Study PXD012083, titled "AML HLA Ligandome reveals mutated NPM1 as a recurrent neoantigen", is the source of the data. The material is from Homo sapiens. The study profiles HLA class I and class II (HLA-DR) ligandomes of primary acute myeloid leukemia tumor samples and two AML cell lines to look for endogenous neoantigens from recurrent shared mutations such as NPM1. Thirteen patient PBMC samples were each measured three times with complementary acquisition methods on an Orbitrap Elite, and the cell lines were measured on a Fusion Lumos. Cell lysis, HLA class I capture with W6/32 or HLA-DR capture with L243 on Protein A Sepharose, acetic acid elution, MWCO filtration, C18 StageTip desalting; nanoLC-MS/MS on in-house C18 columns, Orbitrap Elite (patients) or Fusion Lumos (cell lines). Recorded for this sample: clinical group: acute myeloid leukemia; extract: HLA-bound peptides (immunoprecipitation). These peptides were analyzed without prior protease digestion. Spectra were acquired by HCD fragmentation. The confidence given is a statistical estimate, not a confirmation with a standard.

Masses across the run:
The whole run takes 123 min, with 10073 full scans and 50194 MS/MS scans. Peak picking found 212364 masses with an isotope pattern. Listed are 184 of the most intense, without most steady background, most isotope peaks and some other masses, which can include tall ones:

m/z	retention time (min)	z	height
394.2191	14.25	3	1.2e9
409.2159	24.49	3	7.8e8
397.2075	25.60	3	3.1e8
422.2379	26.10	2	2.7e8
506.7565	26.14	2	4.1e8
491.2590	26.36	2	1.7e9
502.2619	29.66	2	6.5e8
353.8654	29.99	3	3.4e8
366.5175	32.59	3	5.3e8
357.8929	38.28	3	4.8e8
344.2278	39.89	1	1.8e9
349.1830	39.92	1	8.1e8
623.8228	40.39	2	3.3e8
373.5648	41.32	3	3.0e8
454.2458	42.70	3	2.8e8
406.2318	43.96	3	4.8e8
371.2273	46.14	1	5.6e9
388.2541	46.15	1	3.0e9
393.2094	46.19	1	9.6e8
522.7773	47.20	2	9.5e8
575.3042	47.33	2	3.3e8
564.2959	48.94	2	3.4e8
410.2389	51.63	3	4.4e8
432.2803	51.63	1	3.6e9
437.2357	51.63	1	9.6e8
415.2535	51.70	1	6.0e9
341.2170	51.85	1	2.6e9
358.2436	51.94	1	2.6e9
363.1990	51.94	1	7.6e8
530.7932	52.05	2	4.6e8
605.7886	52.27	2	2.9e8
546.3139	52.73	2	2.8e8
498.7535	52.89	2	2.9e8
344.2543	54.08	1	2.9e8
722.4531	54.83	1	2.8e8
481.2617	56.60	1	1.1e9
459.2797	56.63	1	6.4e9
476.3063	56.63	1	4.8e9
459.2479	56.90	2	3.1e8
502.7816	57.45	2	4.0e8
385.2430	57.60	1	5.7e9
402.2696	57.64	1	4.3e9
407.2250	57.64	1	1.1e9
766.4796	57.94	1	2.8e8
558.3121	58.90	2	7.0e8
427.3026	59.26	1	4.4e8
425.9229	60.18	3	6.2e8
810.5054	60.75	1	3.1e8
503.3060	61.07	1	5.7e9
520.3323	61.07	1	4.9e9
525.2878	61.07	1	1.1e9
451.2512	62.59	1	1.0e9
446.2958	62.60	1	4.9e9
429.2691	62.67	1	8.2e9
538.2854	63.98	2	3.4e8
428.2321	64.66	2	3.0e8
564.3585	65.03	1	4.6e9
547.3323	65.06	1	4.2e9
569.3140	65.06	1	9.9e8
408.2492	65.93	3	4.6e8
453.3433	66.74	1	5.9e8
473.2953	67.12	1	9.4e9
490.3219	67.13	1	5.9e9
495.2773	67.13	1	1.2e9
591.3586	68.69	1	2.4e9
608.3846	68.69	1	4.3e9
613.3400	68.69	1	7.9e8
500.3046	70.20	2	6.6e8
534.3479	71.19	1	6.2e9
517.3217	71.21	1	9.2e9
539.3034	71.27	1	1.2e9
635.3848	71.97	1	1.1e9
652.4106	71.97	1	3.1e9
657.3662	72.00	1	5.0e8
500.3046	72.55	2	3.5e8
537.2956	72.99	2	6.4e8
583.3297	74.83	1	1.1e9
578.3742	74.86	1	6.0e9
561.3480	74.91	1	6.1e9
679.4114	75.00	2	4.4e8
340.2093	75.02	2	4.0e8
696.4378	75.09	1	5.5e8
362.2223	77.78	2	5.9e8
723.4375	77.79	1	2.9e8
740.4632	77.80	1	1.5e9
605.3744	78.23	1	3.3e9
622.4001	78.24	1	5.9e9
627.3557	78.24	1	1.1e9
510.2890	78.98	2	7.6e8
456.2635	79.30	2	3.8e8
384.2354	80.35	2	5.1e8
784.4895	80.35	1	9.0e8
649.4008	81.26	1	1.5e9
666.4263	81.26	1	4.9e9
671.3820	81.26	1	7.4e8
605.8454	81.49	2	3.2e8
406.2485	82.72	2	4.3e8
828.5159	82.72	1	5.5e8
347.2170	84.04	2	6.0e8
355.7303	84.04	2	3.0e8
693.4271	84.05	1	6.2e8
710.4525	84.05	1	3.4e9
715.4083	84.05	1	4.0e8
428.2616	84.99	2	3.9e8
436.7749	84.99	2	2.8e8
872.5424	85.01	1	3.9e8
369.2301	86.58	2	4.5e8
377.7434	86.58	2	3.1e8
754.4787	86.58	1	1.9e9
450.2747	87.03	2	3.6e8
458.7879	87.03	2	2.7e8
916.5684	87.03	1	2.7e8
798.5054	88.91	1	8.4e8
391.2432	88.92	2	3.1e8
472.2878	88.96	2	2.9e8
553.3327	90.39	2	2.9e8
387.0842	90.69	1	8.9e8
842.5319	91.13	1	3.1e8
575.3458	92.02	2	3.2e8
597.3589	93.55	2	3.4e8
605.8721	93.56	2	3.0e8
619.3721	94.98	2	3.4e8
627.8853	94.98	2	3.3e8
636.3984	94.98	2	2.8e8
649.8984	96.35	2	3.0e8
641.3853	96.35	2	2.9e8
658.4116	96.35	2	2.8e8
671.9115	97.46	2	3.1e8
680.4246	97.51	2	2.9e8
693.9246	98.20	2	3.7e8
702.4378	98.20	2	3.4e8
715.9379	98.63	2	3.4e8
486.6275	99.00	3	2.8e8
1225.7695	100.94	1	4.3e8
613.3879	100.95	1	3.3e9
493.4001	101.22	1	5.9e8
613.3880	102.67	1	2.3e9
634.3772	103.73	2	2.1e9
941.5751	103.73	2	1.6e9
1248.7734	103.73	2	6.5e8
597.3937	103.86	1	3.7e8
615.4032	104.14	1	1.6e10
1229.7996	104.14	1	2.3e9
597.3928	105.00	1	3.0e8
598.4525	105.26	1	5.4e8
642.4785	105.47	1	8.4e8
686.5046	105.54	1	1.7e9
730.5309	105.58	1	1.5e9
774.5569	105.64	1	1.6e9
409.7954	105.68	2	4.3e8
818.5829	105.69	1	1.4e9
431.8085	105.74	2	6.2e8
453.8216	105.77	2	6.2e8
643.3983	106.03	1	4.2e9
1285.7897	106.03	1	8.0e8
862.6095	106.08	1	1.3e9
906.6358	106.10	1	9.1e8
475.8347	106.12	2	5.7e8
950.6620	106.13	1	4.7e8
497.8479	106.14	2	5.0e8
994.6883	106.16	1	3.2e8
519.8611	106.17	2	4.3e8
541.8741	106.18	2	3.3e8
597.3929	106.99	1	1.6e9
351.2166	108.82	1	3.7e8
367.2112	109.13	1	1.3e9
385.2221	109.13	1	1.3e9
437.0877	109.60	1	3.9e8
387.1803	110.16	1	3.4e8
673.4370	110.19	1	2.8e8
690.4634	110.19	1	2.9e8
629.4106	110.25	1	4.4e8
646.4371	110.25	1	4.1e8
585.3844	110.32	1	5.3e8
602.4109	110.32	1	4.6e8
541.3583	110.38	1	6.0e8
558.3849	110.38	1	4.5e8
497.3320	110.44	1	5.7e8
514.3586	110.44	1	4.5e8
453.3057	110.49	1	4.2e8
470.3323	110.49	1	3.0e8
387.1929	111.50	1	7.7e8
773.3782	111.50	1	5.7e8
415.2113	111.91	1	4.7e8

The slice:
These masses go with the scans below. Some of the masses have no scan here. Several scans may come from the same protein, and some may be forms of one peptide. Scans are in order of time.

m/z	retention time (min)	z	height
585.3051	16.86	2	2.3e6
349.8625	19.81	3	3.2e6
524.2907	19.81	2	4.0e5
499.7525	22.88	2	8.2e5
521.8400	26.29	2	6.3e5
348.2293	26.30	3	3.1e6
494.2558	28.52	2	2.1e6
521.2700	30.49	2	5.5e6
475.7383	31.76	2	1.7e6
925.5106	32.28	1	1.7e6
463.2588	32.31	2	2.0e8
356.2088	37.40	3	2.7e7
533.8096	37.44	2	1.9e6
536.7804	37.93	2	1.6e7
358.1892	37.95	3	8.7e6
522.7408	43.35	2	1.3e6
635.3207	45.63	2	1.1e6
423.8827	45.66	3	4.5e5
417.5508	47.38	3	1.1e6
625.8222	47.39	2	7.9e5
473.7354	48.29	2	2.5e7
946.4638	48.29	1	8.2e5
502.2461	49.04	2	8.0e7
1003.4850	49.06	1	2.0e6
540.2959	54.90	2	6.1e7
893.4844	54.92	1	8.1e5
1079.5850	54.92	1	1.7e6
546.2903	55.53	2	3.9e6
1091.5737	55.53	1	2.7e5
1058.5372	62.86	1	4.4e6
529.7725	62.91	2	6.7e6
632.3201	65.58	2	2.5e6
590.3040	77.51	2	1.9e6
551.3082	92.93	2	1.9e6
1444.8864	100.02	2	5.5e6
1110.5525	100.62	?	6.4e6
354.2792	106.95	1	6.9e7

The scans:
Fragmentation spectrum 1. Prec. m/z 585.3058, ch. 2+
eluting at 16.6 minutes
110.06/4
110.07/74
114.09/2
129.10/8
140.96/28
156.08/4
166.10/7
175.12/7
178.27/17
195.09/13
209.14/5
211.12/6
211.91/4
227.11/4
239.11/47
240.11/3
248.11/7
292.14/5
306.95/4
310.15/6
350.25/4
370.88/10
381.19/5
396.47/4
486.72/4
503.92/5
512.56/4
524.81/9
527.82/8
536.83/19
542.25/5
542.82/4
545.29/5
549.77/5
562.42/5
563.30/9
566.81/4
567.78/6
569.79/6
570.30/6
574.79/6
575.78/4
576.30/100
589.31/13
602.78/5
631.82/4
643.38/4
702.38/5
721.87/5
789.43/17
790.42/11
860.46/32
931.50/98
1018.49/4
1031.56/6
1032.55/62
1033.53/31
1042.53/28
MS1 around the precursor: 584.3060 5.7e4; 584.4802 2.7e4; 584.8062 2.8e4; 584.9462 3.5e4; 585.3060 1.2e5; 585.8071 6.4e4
Identified fragments: no assignments
Assignment: unassigned

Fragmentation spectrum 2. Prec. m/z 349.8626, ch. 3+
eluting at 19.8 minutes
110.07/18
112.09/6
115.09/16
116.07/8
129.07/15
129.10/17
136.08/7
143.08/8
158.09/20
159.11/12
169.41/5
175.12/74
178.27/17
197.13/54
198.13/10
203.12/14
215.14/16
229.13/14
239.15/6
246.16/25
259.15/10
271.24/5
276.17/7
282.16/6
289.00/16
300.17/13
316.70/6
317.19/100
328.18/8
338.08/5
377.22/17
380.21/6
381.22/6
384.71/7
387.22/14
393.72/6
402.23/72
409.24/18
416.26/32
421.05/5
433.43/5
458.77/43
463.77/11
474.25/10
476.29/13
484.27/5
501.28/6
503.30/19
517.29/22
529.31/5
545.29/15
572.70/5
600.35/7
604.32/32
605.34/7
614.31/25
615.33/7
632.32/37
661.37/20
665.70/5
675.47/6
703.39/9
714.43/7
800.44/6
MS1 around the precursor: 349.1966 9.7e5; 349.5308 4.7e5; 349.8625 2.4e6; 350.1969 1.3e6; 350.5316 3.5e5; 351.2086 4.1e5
Identified fragments: y1+ (175.12), y2+ (246.16), y3+ (317.19), y4+ (416.26), y5+ (503.30), b5+ (545.29), b6+ (632.32), y1-NH3+ (158.09), y2-NH3+ (229.13), y3-NH3+ (300.17), b2-NH3+ (239.15), b4-NH3+ (381.22), b6-H2O+ (614.31), a5+ (517.29), a6+ (604.32), Imm-R-NH3 (112.09)
Assignment: RVAAM(+15.99)SVAAR (99%)
Source protein: Pre-mRNA-splicing factor ATP-dependent RNA helicase DHX16 (DHX16, O60231)

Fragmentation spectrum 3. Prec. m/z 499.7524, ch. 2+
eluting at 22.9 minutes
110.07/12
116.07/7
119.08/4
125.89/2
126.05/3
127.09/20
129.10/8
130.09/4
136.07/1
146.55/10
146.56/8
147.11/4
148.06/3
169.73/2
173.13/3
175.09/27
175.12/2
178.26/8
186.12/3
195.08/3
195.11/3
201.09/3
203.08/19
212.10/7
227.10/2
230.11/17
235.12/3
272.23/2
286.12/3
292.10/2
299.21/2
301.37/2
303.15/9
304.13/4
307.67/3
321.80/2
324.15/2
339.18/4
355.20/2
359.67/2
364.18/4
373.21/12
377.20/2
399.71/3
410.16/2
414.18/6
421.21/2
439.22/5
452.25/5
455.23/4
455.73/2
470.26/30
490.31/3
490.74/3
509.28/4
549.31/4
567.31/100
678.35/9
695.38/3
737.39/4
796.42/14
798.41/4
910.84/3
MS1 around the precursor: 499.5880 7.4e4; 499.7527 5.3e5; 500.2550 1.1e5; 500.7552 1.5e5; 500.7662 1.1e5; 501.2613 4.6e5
Identified fragments: y1+ (147.11), y3+ (373.21), y4+ (470.26), y5+ (567.31), y6+ (695.38), y7+ (796.42), b2+ (203.08), b3+ (304.13), y1-H2O+ (129.10), y1-NH3+ (130.09), y3-H2O+ (355.20), y4-H2O+ (452.25), y5-H2O+ (549.31), y6-NH3+ (678.35), y6-H2O++ (339.18), y8-H2O++ (455.23), b3-H2O+ (286.12), b4-H2O+ (414.18), a2+ (175.09), prec-H2O++ (490.74), int. PP (195.11), int. TQ-H2O (212.10), int. PE (227.10), int. TQ (230.11), int. PPE (324.15), int. PPPE (421.21)
Assignment: AMTQPPPEK (99%)
Source protein: Tyrosine-protein phosphatase non-receptor type 7 (PTPN7, P35236)

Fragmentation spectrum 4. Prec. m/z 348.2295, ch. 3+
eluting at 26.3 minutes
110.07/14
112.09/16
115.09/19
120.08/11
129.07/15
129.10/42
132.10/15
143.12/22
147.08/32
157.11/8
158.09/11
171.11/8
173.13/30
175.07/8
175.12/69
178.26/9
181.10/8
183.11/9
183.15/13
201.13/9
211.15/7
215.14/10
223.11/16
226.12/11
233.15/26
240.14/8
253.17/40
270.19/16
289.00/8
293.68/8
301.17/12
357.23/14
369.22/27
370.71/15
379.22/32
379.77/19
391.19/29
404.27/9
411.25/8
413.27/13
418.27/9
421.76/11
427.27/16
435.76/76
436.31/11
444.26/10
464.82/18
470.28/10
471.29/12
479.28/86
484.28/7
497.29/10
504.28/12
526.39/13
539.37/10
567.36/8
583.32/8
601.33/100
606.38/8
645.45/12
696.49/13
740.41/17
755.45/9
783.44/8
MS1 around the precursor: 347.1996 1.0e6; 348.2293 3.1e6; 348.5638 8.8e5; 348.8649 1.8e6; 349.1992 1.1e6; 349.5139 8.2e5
Identified fragments: y1+ (132.10), y2+ (233.15), y5+ (645.45), y6++ (379.77), y7++ (436.31), y8++ (464.82), y2-H2O+ (215.14), Imm-R-NH3 (112.09)
Assignment: NGLLRKKTL (90%)
Source protein: Peptidyl-prolyl cis-trans isomerase FKBP8 (FKBP8, Q14318)

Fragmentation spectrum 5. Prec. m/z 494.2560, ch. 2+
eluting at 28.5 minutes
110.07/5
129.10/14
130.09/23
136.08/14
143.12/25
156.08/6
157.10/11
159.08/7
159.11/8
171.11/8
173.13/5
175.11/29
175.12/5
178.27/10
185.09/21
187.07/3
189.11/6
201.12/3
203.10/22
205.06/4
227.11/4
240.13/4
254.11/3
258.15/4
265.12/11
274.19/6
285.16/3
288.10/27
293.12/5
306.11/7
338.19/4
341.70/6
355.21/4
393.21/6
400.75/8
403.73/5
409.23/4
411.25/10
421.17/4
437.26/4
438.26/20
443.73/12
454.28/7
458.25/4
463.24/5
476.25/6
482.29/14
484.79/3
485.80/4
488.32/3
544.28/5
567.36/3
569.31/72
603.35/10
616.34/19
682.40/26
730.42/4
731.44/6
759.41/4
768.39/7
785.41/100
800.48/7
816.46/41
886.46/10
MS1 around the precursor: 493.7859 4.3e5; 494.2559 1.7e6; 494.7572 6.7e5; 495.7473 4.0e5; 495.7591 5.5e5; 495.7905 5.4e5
Identified fragments: y1+ (175.12), y2+ (274.19), y3+ (411.25), y4+ (482.29), y5+ (569.31), y5++ (285.16), y6+ (682.40), y6++ (341.70), y7+ (785.41), y7++ (393.21), y8+ (886.46), y8++ (443.73), b2+ (203.10), b3+ (306.11), y7-NH3+ (768.39), b2-H2O+ (185.09), b3-H2O+ (288.10), a2+ (175.11), int. SA (159.08), int. IS-CO (173.13), int. IS (201.12), int. TC (205.06), Imm-H (110.07)
Assignment: TTCISAHVR (99%)
Source protein: NADH dehydrogenase [ubiquinone] 1 alpha subcomplex subunit 11 (NDUFA11, Q86Y39)

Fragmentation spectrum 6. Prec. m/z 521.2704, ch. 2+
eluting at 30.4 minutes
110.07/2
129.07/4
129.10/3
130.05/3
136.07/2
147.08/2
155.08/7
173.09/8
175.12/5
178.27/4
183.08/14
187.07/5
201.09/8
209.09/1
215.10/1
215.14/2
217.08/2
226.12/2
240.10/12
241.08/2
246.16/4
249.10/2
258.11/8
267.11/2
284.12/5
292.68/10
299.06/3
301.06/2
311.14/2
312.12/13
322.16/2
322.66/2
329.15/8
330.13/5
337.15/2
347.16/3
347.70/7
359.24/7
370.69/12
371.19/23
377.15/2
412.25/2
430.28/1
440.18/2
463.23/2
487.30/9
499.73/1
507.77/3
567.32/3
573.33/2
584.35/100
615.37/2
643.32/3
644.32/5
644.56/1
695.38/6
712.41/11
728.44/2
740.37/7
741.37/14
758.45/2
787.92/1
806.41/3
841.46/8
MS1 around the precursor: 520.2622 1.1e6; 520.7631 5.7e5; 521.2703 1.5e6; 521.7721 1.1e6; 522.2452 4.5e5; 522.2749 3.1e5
Identified fragments: y1+ (175.12), y2+ (246.16), y3+ (359.24), y4+ (430.28), y5+ (487.30), y6+ (584.35), y6++ (292.68), y7+ (712.41), y8+ (841.46), b2+ (201.09), b3+ (330.13), y6-NH3+ (567.32), y7-NH3+ (695.38), b2-H2O+ (183.08), b3-H2O+ (312.12), b4-H2O+ (440.18), a2+ (173.09), int. GA (129.07), int. PG (155.08), int. QP (226.12), int. EQ-H2O (240.10), int. EQ (258.11), int. AEQ-H2O (311.14), int. AEQ (329.15)
Assignment: EAEQPGALAR (99%)
Source protein: Peptidyl-prolyl cis-trans isomerase FKBP8 (FKBP8, Q14318)

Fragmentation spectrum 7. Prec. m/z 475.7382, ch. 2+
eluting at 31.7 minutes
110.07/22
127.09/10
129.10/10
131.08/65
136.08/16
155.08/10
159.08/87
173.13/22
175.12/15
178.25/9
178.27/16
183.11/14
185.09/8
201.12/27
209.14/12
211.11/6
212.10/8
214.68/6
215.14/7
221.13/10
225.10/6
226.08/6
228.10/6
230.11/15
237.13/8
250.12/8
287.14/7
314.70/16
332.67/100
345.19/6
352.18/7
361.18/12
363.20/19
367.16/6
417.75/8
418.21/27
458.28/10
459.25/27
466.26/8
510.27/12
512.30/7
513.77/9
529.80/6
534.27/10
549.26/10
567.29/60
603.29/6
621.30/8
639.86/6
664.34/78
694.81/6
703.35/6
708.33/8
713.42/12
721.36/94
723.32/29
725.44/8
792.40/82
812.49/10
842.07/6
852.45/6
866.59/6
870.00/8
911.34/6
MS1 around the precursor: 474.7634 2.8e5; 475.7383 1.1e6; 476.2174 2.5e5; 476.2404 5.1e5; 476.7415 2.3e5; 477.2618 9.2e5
Identified fragments: y1+ (175.12), y3+ (363.20), y4+ (510.27), y5+ (567.29), y6+ (664.34), y6++ (332.67), y7+ (721.36), y7++ (361.18), y8+ (792.40), b2+ (159.08), b3+ (230.11), b4+ (287.14), y3-H2O+ (345.19), y7-H2O+ (703.35), y7-H2O++ (352.18), b3-H2O+ (212.10), a2+ (131.08), int. GP-CO (127.09), int. GP (155.08)
Assignment: SAAGPGFTSR (99%)
Source protein: Transcription factor 20 (TCF20, Q9UGU0)

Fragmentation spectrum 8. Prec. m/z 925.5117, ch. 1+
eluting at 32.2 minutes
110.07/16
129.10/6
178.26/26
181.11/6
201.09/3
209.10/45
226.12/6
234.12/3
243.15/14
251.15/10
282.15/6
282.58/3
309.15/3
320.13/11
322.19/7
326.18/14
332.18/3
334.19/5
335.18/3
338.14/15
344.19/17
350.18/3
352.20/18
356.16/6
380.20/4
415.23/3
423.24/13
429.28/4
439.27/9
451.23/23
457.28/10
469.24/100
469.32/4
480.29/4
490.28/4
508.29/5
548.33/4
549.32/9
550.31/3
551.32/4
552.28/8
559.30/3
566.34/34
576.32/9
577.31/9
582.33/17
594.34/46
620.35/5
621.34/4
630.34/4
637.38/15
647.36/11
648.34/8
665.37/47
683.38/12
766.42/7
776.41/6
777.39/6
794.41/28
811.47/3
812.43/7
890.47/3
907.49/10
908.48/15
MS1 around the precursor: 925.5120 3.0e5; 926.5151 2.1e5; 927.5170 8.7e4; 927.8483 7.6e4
Identified fragments: y3+ (332.18), y4+ (469.24), y5+ (582.33), y6+ (683.38), y7+ (811.47), b2+ (243.15), b3+ (344.19), b4+ (457.28), b5+ (594.34), b6+ (665.37), b7+ (794.41), y4-H2O+ (451.23), b4-H2O+ (439.27), b5-H2O+ (576.32), b5-NH3+ (577.31), b6-H2O+ (647.36), b6-NH3+ (648.34), b7-H2O+ (776.41), b7-NH3+ (777.39), a4+ (429.28), a5+ (566.34), a6+ (637.38), a7+ (766.42), prec-H2O+ (907.49), prec-NH3+ (908.48), int. HA-CO (181.11), int. AE (201.09), int. HA (209.10), int. IH (251.15), int. HAE-H2O (320.13), int. IHA (322.19), int. TIH-H2O (334.19), int. HAE (338.14), int. TIH (352.20), int. TIHA (423.24), int. KTIH (480.29), Imm-H (110.07)
Assignment: NKTIHAEL (99%)
Source protein: Peptidyl-prolyl cis-trans isomerase FKBP8 (FKBP8, Q14318)

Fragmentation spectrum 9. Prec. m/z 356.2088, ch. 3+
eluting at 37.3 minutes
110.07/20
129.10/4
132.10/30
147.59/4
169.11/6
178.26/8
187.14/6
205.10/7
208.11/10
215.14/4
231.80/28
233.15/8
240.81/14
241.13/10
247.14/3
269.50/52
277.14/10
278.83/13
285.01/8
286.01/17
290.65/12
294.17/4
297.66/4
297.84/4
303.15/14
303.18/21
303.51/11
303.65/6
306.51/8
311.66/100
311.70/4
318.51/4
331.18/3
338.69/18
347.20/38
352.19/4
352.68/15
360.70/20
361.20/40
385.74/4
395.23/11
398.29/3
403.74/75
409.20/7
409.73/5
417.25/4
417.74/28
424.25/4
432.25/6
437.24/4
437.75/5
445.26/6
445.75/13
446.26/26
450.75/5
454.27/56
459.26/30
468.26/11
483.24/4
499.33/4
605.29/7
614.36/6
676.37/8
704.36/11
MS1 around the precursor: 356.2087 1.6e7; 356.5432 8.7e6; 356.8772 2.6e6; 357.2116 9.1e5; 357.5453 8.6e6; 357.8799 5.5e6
Identified fragments: y1+ (132.10), y2+ (233.15), b2+ (294.17), b2++ (147.59), b3+ (409.20), b3++ (205.10), b5++ (311.66), b6++ (361.20), b7++ (417.74), b8++ (468.26), y2-H2O+ (215.14), b2-NH3+ (277.14), b5-NH3+ (605.29), b5-NH3++ (303.15), b6-NH3+ (704.36), b6-H2O++ (352.19), b6-NH3++ (352.68), b8-H2O++ (459.26), Imm-H (110.07)
Assignment: HRDGRVITL (99%)
Source protein: Mediator of RNA polymerase II transcription subunit 17 (MED17, Q9NVC6)

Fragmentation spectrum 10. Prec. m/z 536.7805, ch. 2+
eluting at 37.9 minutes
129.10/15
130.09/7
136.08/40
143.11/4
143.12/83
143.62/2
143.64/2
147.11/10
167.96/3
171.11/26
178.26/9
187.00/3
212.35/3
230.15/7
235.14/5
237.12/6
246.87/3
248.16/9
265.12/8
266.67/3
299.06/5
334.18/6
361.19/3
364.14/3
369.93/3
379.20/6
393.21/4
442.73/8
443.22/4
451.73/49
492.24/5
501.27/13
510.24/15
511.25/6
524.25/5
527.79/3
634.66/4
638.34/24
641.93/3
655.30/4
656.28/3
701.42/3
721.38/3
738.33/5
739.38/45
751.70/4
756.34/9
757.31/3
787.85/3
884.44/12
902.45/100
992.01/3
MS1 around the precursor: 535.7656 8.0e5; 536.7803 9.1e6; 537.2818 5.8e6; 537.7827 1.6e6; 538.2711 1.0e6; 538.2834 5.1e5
Identified fragments: y1+ (147.11), y2+ (248.16), y3+ (379.20), y4+ (510.24), y5+ (638.34), y6+ (739.38), y7+ (902.45), y7++ (451.73), y8++ (501.27), b2+ (171.11), b3+ (334.18), y1-H2O+ (129.10), y1-NH3+ (130.09), y2-H2O+ (230.15), y3-H2O+ (361.19), y4-H2O+ (492.24), y6-H2O+ (721.38), y7-H2O+ (884.44), y7-H2O++ (442.73), y7-NH3++ (443.22), a2+ (143.12), int. YT-CO (237.12), int. YT (265.12), int. MMT (364.14), int. YTK (393.21), int. YTKM (524.25), Imm-Y (136.08)
Assignment: AVYTKMMTK (99%)
Source protein: Glucose-6-phosphate 1-dehydrogenase (G6PD, P11413)

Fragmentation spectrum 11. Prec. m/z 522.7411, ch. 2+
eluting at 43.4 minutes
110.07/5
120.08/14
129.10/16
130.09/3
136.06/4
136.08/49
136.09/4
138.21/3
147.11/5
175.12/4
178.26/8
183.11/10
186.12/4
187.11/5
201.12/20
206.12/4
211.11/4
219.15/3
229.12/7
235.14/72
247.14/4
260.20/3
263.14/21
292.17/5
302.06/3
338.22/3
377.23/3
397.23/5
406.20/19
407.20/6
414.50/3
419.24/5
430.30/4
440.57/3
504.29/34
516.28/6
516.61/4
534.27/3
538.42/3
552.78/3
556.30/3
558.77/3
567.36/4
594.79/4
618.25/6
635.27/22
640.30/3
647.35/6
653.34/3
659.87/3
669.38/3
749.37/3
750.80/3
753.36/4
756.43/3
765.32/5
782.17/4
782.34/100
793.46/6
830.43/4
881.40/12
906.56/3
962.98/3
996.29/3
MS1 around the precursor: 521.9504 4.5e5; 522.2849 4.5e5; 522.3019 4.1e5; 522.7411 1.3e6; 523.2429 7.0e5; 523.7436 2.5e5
Identified fragments: y1+ (175.12), y4+ (406.20), y6+ (635.27), y7+ (782.34), b2+ (263.14), y6-NH3+ (618.25), b7-H2O+ (765.32), a2+ (235.14), int. VF-CO (219.15), int. VF (247.14), Imm-F (120.08), Imm-Y (136.08)
Assignment: YVFNDGSSR (95%)
Source protein: Tumor susceptibility gene 101 protein (TSG101, Q99816)

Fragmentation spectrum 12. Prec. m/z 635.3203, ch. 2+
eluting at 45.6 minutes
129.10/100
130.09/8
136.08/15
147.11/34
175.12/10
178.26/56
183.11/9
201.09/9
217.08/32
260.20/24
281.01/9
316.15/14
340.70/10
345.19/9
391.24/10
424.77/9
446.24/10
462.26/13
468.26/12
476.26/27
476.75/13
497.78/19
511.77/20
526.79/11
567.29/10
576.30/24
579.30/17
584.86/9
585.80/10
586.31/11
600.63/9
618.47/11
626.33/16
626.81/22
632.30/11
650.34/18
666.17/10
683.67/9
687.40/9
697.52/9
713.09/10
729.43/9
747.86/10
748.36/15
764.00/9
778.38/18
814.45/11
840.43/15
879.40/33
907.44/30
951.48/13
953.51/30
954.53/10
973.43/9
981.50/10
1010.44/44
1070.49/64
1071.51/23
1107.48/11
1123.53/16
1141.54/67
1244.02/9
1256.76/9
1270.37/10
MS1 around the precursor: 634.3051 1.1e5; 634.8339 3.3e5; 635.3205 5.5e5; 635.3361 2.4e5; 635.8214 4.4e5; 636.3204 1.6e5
Identified fragments: y1+ (147.11), y2+ (260.20), y3+ (391.24), y5+ (579.30), y6+ (650.34), y7+ (778.38), y8+ (907.44), y9+ (1070.49), y10+ (1141.54), b7+ (748.36), b8+ (879.40), b9+ (1010.44), b10+ (1123.53), y1-H2O+ (129.10), y1-NH3+ (130.09), b2-NH3+ (183.11), b3-H2O+ (345.19), prec-NH3++ (626.81), Imm-Y (136.08)
Assignment: KAYEQAGMMLK (99%)
Source protein: Gamma-soluble NSF attachment protein (NAPG, Q99747)

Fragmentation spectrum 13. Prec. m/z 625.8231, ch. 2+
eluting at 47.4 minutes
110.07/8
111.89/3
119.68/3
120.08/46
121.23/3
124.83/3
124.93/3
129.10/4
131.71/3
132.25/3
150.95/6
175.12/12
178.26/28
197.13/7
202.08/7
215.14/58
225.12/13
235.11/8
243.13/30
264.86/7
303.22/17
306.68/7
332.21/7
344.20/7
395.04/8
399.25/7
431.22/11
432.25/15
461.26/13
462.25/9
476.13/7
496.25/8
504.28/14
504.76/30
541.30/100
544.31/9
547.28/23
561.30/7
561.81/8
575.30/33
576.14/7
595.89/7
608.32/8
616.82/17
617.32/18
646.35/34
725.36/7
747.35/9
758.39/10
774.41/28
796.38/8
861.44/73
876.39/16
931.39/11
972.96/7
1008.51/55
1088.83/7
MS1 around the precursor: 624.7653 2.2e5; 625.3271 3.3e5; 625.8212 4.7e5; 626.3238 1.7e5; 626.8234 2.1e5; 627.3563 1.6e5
Identified fragments: y1+ (175.12), y2+ (303.22), y3+ (432.25), y4+ (547.28), y5+ (646.35), y6+ (774.41), y7+ (861.44), y7++ (431.22), y8+ (1008.51), y8++ (504.76), y9++ (561.30), b2+ (243.13), y8-NH3++ (496.25), b2-H2O+ (225.12), a2+ (215.14), prec-H2O++ (616.82), int. FS (235.11), Imm-F (120.08), prec-H2O++ isotope (617.32)
Assignment: ELFSQVDEKR (99%)
Source protein: E3 ubiquitin-protein ligase CHIP (STUB1, Q9UNE7)

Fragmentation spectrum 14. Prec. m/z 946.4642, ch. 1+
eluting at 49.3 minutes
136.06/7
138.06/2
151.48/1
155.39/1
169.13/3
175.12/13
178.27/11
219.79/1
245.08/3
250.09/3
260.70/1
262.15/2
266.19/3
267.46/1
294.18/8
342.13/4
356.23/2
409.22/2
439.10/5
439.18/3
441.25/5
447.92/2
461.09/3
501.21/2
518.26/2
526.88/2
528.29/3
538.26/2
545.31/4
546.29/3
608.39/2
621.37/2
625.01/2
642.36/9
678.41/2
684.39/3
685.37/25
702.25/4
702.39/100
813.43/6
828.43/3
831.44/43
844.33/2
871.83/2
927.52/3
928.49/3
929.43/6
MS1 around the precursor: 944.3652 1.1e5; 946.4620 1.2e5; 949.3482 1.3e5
Identified fragments: y1+ (175.12), y2+ (262.15), y3+ (409.22), y6+ (702.39), y7+ (831.44), b2+ (245.08), b3+ (342.13), b4+ (439.18), b5+ (538.26), y6-H2O+ (684.39), y6-NH3+ (685.37), y7-H2O+ (813.43), prec-NH3+ (929.43), int. PPV (294.18), int. PPVF (441.25)
Assignment: DEPPVFSR (99%)
Source protein: Tumor susceptibility gene 101 protein (TSG101, Q99816) (or a close relative)

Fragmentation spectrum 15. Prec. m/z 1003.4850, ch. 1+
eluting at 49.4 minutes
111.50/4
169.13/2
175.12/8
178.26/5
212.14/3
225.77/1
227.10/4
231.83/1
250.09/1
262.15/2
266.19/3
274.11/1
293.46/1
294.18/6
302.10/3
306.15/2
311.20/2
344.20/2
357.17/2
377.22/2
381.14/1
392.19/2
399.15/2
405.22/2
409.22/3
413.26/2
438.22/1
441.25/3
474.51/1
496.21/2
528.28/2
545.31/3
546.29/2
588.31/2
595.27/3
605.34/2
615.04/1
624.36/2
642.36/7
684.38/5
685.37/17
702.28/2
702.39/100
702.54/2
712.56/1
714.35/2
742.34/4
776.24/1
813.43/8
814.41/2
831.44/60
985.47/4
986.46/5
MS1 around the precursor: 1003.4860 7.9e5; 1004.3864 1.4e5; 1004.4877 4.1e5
Relative to scan 14, this peptide measures about 57.02 Da heavier. The peaks in common include scan 14's y1+, y2+, y3+, y6+ and y7+. Shifted by that mass: that scan's b2+ to 302.10 (b3+ here), b3+ to 399.15 (b4+ here), b4+ to 496.21 (b5+ here), b5+ to 595.27 (b6+ here).
Identified fragments: y1+ (175.12), y2+ (262.15), y3+ (409.22), y5+ (605.34), y6+ (702.39), y7+ (831.44), b3+ (302.10), b4+ (399.15), b5+ (496.21), b6+ (595.27), b7+ (742.34), y5-NH3+ (588.31), y6-H2O+ (684.38), y6-NH3+ (685.37), y7-H2O+ (813.43), y7-NH3+ (814.41), b4-H2O+ (381.14), a3+ (274.11), a7+ (714.35), prec-H2O+ (985.47), prec-NH3+ (986.46), int. EP (227.10), int. PPV (294.18), int. PVF (344.20), int. PPVF (441.25), int. PPVFS (528.28)
Assignment: GDEPPVFSR (99%)
Source protein: Tumor susceptibility gene 101 protein (TSG101, Q99816)

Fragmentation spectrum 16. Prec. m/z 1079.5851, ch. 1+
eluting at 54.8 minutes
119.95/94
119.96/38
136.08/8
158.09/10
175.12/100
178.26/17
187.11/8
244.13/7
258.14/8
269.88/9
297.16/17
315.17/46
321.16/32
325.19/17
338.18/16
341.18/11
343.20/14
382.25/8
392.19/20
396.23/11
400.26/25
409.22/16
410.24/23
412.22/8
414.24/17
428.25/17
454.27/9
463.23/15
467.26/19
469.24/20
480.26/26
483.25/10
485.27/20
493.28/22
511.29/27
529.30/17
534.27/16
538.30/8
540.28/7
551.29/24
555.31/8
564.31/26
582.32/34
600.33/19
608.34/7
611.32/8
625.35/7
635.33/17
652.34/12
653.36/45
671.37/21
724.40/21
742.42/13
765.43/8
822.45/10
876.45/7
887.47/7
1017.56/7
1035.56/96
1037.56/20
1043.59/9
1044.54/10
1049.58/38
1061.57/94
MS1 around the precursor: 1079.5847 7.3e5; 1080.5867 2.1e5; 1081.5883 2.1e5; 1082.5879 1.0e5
Identified fragments: y1+ (175.12), y2+ (338.18), y3+ (409.22), y4+ (480.26), y5+ (551.29), y6+ (652.34), y7+ (765.43), y8+ (822.45), b2+ (187.11), b3+ (258.14), b4+ (315.17), b5+ (428.25), b6+ (529.30), b7+ (600.33), b8+ (671.37), b9+ (742.42), y5-NH3+ (534.27), y9-NH3+ (876.45), b5-H2O+ (410.24), b6-H2O+ (511.29), b7-H2O+ (582.32), b8-H2O+ (653.36), b9-H2O+ (724.40), b10-H2O+ (887.47), a5+ (400.26), prec-H2O+ (1061.57), int. TAA (244.13), int. AGLT (343.20), Imm-Y (136.08)
Assignment: SVAGLTAAAYR (99%)
Source protein: NADH dehydrogenase [ubiquinone] 1 alpha subcomplex subunit 11 (NDUFA11, Q86Y39)

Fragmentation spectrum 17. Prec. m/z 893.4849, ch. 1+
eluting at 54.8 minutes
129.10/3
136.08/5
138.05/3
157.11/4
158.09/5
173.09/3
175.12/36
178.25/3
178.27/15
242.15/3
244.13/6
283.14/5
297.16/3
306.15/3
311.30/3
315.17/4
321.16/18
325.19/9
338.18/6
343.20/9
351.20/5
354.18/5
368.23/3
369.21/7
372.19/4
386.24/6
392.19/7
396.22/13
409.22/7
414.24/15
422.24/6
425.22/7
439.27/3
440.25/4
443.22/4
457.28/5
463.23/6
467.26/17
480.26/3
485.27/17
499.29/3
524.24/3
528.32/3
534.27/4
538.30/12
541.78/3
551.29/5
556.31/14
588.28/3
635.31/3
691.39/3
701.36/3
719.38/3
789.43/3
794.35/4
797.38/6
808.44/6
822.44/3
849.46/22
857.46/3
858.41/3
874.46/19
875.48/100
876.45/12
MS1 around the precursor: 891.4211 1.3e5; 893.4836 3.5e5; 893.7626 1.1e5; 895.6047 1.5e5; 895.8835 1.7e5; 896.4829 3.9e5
Compared with scan 16, the neutral mass is about 186.10 Da lighter. Recurring here: that scan's y1+, y2+, y3+, y4+, y5+ and y8+. Moved by the same mass: scan 16's b5+ to 242.15 (b3+ here), b6+ to 343.20 (b4+ here), b7+ to 414.24 (b5+ here), b8+ to 485.27 (b6+ here), b9+ to 556.31 (b7+ here).
Identified fragments: y1+ (175.12), y2+ (338.18), y3+ (409.22), y4+ (480.26), y5+ (551.29), y8+ (822.44), b3+ (242.15), b4+ (343.20), b5+ (414.24), b6+ (485.27), b7+ (556.31), b8+ (719.38), y1-H2O+ (157.11), y4-NH3+ (463.23), y5-NH3+ (534.27), y6-NH3+ (635.31), b4-H2O+ (325.19), b5-H2O+ (396.22), b6-H2O+ (467.26), b7-H2O+ (538.30), b8-H2O+ (701.36), a5+ (386.24), a6+ (457.28), a7+ (528.32), prec-H2O+ (875.48), int. TA (173.09), int. TAA (244.13), int. AAY (306.15), int. TAAA (315.17), Imm-Y (136.08)
Assignment: AGLTAAAYR (99%)
Source protein: NADH dehydrogenase [ubiquinone] 1 alpha subcomplex subunit 11 (NDUFA11, Q86Y39)

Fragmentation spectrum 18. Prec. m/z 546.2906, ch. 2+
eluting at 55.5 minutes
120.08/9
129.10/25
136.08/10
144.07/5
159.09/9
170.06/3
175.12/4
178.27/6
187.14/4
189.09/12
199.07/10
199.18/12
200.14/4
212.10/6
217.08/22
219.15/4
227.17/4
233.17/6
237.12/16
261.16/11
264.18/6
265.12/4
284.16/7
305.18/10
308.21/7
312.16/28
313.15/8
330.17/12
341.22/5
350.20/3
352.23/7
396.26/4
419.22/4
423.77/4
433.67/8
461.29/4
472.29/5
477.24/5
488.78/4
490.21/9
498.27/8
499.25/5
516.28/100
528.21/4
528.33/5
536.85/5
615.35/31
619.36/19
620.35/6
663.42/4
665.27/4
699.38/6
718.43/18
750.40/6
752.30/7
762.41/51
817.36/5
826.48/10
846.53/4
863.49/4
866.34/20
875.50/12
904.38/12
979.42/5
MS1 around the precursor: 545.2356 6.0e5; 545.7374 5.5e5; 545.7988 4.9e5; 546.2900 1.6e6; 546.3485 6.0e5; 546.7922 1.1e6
Identified fragments: y3+ (305.18), y4+ (419.22), y5+ (516.28), y6+ (615.35), y7+ (762.41), y8+ (875.50), y9++ (488.78), b2+ (217.08), b3+ (330.17), b4+ (477.24), y1-H2O+ (129.10), y5-H2O+ (498.27), y5-NH3+ (499.25), b2-H2O+ (199.07), b3-H2O+ (312.16), a2+ (189.09), int. PN (212.10), int. IF-CO (233.17), int. IF (261.16), int. PNT (313.15), Imm-F (120.08)
Assignment: DTIFVPNTGK (99%)
Source protein: Non-selective voltage-gated ion channel VDAC3 (VDAC3, Q9Y277)

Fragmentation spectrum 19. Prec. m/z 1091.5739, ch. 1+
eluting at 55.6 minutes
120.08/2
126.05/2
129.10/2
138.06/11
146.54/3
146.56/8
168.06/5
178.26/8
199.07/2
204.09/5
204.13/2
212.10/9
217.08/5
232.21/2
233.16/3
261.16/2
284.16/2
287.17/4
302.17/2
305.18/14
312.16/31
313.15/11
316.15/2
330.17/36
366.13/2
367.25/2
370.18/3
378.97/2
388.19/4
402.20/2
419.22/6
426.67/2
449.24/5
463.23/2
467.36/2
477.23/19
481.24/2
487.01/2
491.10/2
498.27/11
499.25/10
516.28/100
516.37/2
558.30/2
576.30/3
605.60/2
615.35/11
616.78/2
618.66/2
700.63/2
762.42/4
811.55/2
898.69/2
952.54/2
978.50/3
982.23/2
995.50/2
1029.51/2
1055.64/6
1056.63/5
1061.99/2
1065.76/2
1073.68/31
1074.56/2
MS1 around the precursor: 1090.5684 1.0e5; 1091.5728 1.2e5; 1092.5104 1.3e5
The same neutral mass as scan 18, in a different charge state and at about the same time. Shared peaks include that scan's b2+, b3+, b4+, y3+, y4+, y5+, y6+ and y7+.
Identified fragments: y2+ (204.13), y3+ (305.18), y4+ (419.22), y5+ (516.28), y6+ (615.35), y7+ (762.42), b2+ (217.08), b3+ (330.17), b4+ (477.23), b5+ (576.30), y1-H2O+ (129.10), y3-H2O+ (287.17), y5-H2O+ (498.27), y5-NH3+ (499.25), b5-H2O+ (558.30), a3+ (302.17), a4+ (449.24), int. PN (212.10), int. IF-CO (233.16), int. IF (261.16), int. PNT (313.15), Imm-F (120.08)
Assignment: DTIFVPNTGK (99%)
Source protein: Non-selective voltage-gated ion channel VDAC3 (VDAC3, Q9Y277)

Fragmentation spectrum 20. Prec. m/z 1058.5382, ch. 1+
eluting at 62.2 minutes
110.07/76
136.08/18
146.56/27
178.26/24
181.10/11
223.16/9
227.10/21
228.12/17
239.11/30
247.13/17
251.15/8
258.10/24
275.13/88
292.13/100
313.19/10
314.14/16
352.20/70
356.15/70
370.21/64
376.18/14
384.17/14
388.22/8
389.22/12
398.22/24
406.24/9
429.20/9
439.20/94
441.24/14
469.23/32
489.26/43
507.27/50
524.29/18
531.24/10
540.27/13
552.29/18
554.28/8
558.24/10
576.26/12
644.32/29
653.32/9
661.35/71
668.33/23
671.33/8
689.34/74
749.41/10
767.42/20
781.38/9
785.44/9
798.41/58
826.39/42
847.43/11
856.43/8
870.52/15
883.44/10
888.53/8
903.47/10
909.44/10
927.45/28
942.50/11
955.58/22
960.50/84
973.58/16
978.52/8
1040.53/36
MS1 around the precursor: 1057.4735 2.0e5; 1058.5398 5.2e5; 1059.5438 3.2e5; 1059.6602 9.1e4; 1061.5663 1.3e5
Identified fragments: y3+ (370.21), y4+ (507.27), y6+ (767.42), b2+ (292.13), b3+ (439.20), b4+ (552.29), b5+ (689.34), b6+ (826.39), b7+ (927.45), y3-H2O+ (352.20), y4-H2O+ (489.26), y6-H2O+ (749.41), b5-H2O+ (671.33), b7-H2O+ (909.44), a5+ (661.35), a6+ (798.41), prec-H2O+ (1040.53), int. HHT (376.18), int. QFL (389.22), int. FLH (398.22), Imm-H (110.07), Imm-Y (136.08)
Assignment: YQFLHHTL (99%)
Source protein: Tyrosine-protein phosphatase non-receptor type 7 (PTPN7, P35236)

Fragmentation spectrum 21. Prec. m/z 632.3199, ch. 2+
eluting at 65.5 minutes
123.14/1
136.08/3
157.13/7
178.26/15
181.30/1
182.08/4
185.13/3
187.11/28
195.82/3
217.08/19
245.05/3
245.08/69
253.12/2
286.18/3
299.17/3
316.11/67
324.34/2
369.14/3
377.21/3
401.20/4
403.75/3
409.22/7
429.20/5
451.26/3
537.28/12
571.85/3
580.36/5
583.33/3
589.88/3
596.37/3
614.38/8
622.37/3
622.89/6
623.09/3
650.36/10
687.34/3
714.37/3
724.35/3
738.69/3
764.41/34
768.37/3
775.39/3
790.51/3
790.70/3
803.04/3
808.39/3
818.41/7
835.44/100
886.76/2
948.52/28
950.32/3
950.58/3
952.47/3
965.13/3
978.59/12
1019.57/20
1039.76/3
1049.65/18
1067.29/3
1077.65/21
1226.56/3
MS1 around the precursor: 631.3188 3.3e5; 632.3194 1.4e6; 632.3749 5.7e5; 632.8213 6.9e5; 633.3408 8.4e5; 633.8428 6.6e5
Identified fragments: y1+ (182.08), y2+ (253.12), y3+ (409.22), y4+ (537.28), y5+ (650.36), y6+ (764.41), y7+ (835.44), y8+ (948.52), y9+ (1019.57), b2+ (245.08), b3+ (316.11), b4+ (429.20), y7-NH3+ (818.41), a2+ (217.08), a4+ (401.20), int. AI-CO (157.13), int. AI (185.13), int. IAN (299.17), Imm-Y (136.08)
Assignment: DEAIANLQRAY (99%)
Source protein: E3 ubiquitin-protein ligase CHIP (STUB1, Q9UNE7)

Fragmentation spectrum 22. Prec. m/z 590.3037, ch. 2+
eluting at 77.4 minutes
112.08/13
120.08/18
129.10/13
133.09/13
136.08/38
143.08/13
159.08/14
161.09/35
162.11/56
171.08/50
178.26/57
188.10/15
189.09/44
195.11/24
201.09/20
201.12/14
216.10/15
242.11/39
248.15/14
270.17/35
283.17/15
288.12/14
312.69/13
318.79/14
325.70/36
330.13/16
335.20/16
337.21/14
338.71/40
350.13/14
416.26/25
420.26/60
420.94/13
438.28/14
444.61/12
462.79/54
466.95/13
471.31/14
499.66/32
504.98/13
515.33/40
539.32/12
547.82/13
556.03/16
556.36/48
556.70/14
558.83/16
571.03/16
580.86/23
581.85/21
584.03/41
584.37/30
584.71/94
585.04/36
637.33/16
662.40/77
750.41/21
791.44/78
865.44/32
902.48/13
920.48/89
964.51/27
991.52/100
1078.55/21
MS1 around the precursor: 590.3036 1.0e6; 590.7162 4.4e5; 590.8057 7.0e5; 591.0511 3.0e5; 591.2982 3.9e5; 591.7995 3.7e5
Identified fragments: y3+ (416.26), y4+ (515.33), y5+ (662.40), y6+ (791.44), y7+ (920.48), y8+ (991.52), y9+ (1078.55), b2+ (189.09), y7-H2O+ (902.48), b2-H2O+ (171.08), b3-H2O+ (242.11), a2+ (161.09), int. SAE (288.12), int. AEE (330.13), Imm-F (120.08)
Assignment: TSAEEFVQRL (99%)
Source protein: Pre-mRNA-splicing factor ATP-dependent RNA helicase DHX16 (DHX16, O60231)

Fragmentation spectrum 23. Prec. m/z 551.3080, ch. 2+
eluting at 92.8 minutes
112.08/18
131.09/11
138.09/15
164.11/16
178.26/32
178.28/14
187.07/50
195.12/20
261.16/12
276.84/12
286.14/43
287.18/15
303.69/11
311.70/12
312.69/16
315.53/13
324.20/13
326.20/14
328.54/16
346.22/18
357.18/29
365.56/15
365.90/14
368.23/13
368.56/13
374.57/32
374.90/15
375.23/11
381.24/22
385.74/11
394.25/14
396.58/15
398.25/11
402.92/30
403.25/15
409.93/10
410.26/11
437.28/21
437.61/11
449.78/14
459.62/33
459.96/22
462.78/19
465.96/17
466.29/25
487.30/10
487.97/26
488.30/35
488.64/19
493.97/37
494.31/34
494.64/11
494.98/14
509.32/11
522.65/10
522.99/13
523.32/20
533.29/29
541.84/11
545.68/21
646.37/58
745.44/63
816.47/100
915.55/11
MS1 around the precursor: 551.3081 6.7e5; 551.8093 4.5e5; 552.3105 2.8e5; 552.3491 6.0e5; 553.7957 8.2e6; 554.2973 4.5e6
Identified fragments: y4+ (533.29), y5+ (646.37), y6+ (745.44), y7+ (816.47), y8+ (915.55), b2+ (187.07), b3+ (286.14), b4+ (357.18)
Assignment: DAVAVLLNMR (99%)
Source protein: Lanosterol synthase (LSS, P48449)

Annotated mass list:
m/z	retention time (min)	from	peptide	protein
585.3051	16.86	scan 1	unknown	-
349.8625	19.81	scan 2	RVAAM(+15.99)SVAAR	DHX16
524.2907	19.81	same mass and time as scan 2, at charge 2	RVAAM(+15.99)SVAAR	DHX16
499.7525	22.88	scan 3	AMTQPPPEK	PTPN7
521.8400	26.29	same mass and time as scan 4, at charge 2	NGLLRKKTL	FKBP8
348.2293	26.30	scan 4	NGLLRKKTL	FKBP8
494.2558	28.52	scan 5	TTCISAHVR	NDUFA11
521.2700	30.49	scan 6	EAEQPGALAR	FKBP8
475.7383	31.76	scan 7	SAAGPGFTSR	TCF20
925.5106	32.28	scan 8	NKTIHAEL	FKBP8
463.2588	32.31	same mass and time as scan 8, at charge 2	NKTIHAEL	FKBP8
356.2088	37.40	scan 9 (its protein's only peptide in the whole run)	HRDGRVITL	MED17 (rests on one peptide)
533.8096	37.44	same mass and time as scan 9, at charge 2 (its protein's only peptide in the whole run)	HRDGRVITL	MED17 (rests on one peptide)
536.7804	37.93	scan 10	AVYTKMMTK	G6PD
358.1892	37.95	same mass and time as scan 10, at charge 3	AVYTKMMTK	G6PD
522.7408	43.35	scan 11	YVFNDGSSR	TSG101
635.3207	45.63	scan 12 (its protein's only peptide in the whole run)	KAYEQAGMMLK	NAPG (rests on one peptide)
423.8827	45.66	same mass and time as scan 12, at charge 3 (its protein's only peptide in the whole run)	KAYEQAGMMLK	NAPG (rests on one peptide)
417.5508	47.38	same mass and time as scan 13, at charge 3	ELFSQVDEKR	STUB1
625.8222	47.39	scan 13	ELFSQVDEKR	STUB1
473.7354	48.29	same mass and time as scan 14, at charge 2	DEPPVFSR	TSG101 (or a close relative)
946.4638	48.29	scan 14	DEPPVFSR	TSG101 (or a close relative)
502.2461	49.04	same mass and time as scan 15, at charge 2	GDEPPVFSR	TSG101
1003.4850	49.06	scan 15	GDEPPVFSR	TSG101
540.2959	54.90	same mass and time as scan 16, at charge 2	SVAGLTAAAYR	NDUFA11
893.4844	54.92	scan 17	AGLTAAAYR	NDUFA11
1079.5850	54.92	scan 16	SVAGLTAAAYR	NDUFA11
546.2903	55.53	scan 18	DTIFVPNTGK	VDAC3
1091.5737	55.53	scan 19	DTIFVPNTGK	VDAC3
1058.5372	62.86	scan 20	YQFLHHTL	PTPN7
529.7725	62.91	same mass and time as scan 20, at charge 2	YQFLHHTL	PTPN7
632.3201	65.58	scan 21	DEAIANLQRAY	STUB1
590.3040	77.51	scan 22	TSAEEFVQRL	DHX16
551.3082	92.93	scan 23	DAVAVLLNMR	LSS
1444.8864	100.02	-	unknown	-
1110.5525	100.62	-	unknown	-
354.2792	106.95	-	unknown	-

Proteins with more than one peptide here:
- Scans 2 and 22: 2 peptides of Pre-mRNA-splicing factor ATP-dependent RNA helicase DHX16 (DHX16, O60231). These scans cover residues 38-47 and 455-464 of its 1041 residues.
- Scans 3 and 20: 2 peptides of Tyrosine-protein phosphatase non-receptor type 7 (PTPN7, P35236). These scans cover residues 21-29 and 340-347 of its 360 residues.
- Scans 4, 6 and 8: 3 peptides of Peptidyl-prolyl cis-trans isomerase FKBP8 (FKBP8, Q14318). These scans cover residues 65-74, 99-107 and 339-346 of its 412 residues.
- Scans 5, 16 and 17: 3 peptides of NADH dehydrogenase [ubiquinone] 1 alpha subcomplex subunit 11 (NDUFA11, Q86Y39). These scans cover residues 30-40 and 73-81 of its 141 residues.
- Scans 11, 14 and 15: 3 peptides of Tumor susceptibility gene 101 protein (TSG101, Q99816). These scans cover residues 42-50 and 136-144 of its 390 residues. 1 of the peptides could also come from a close relative.
- Scans 13 and 21: 2 peptides of E3 ubiquitin-protein ligase CHIP (STUB1, Q9UNE7). These scans cover residues 111-121 and 213-222 of its 303 residues.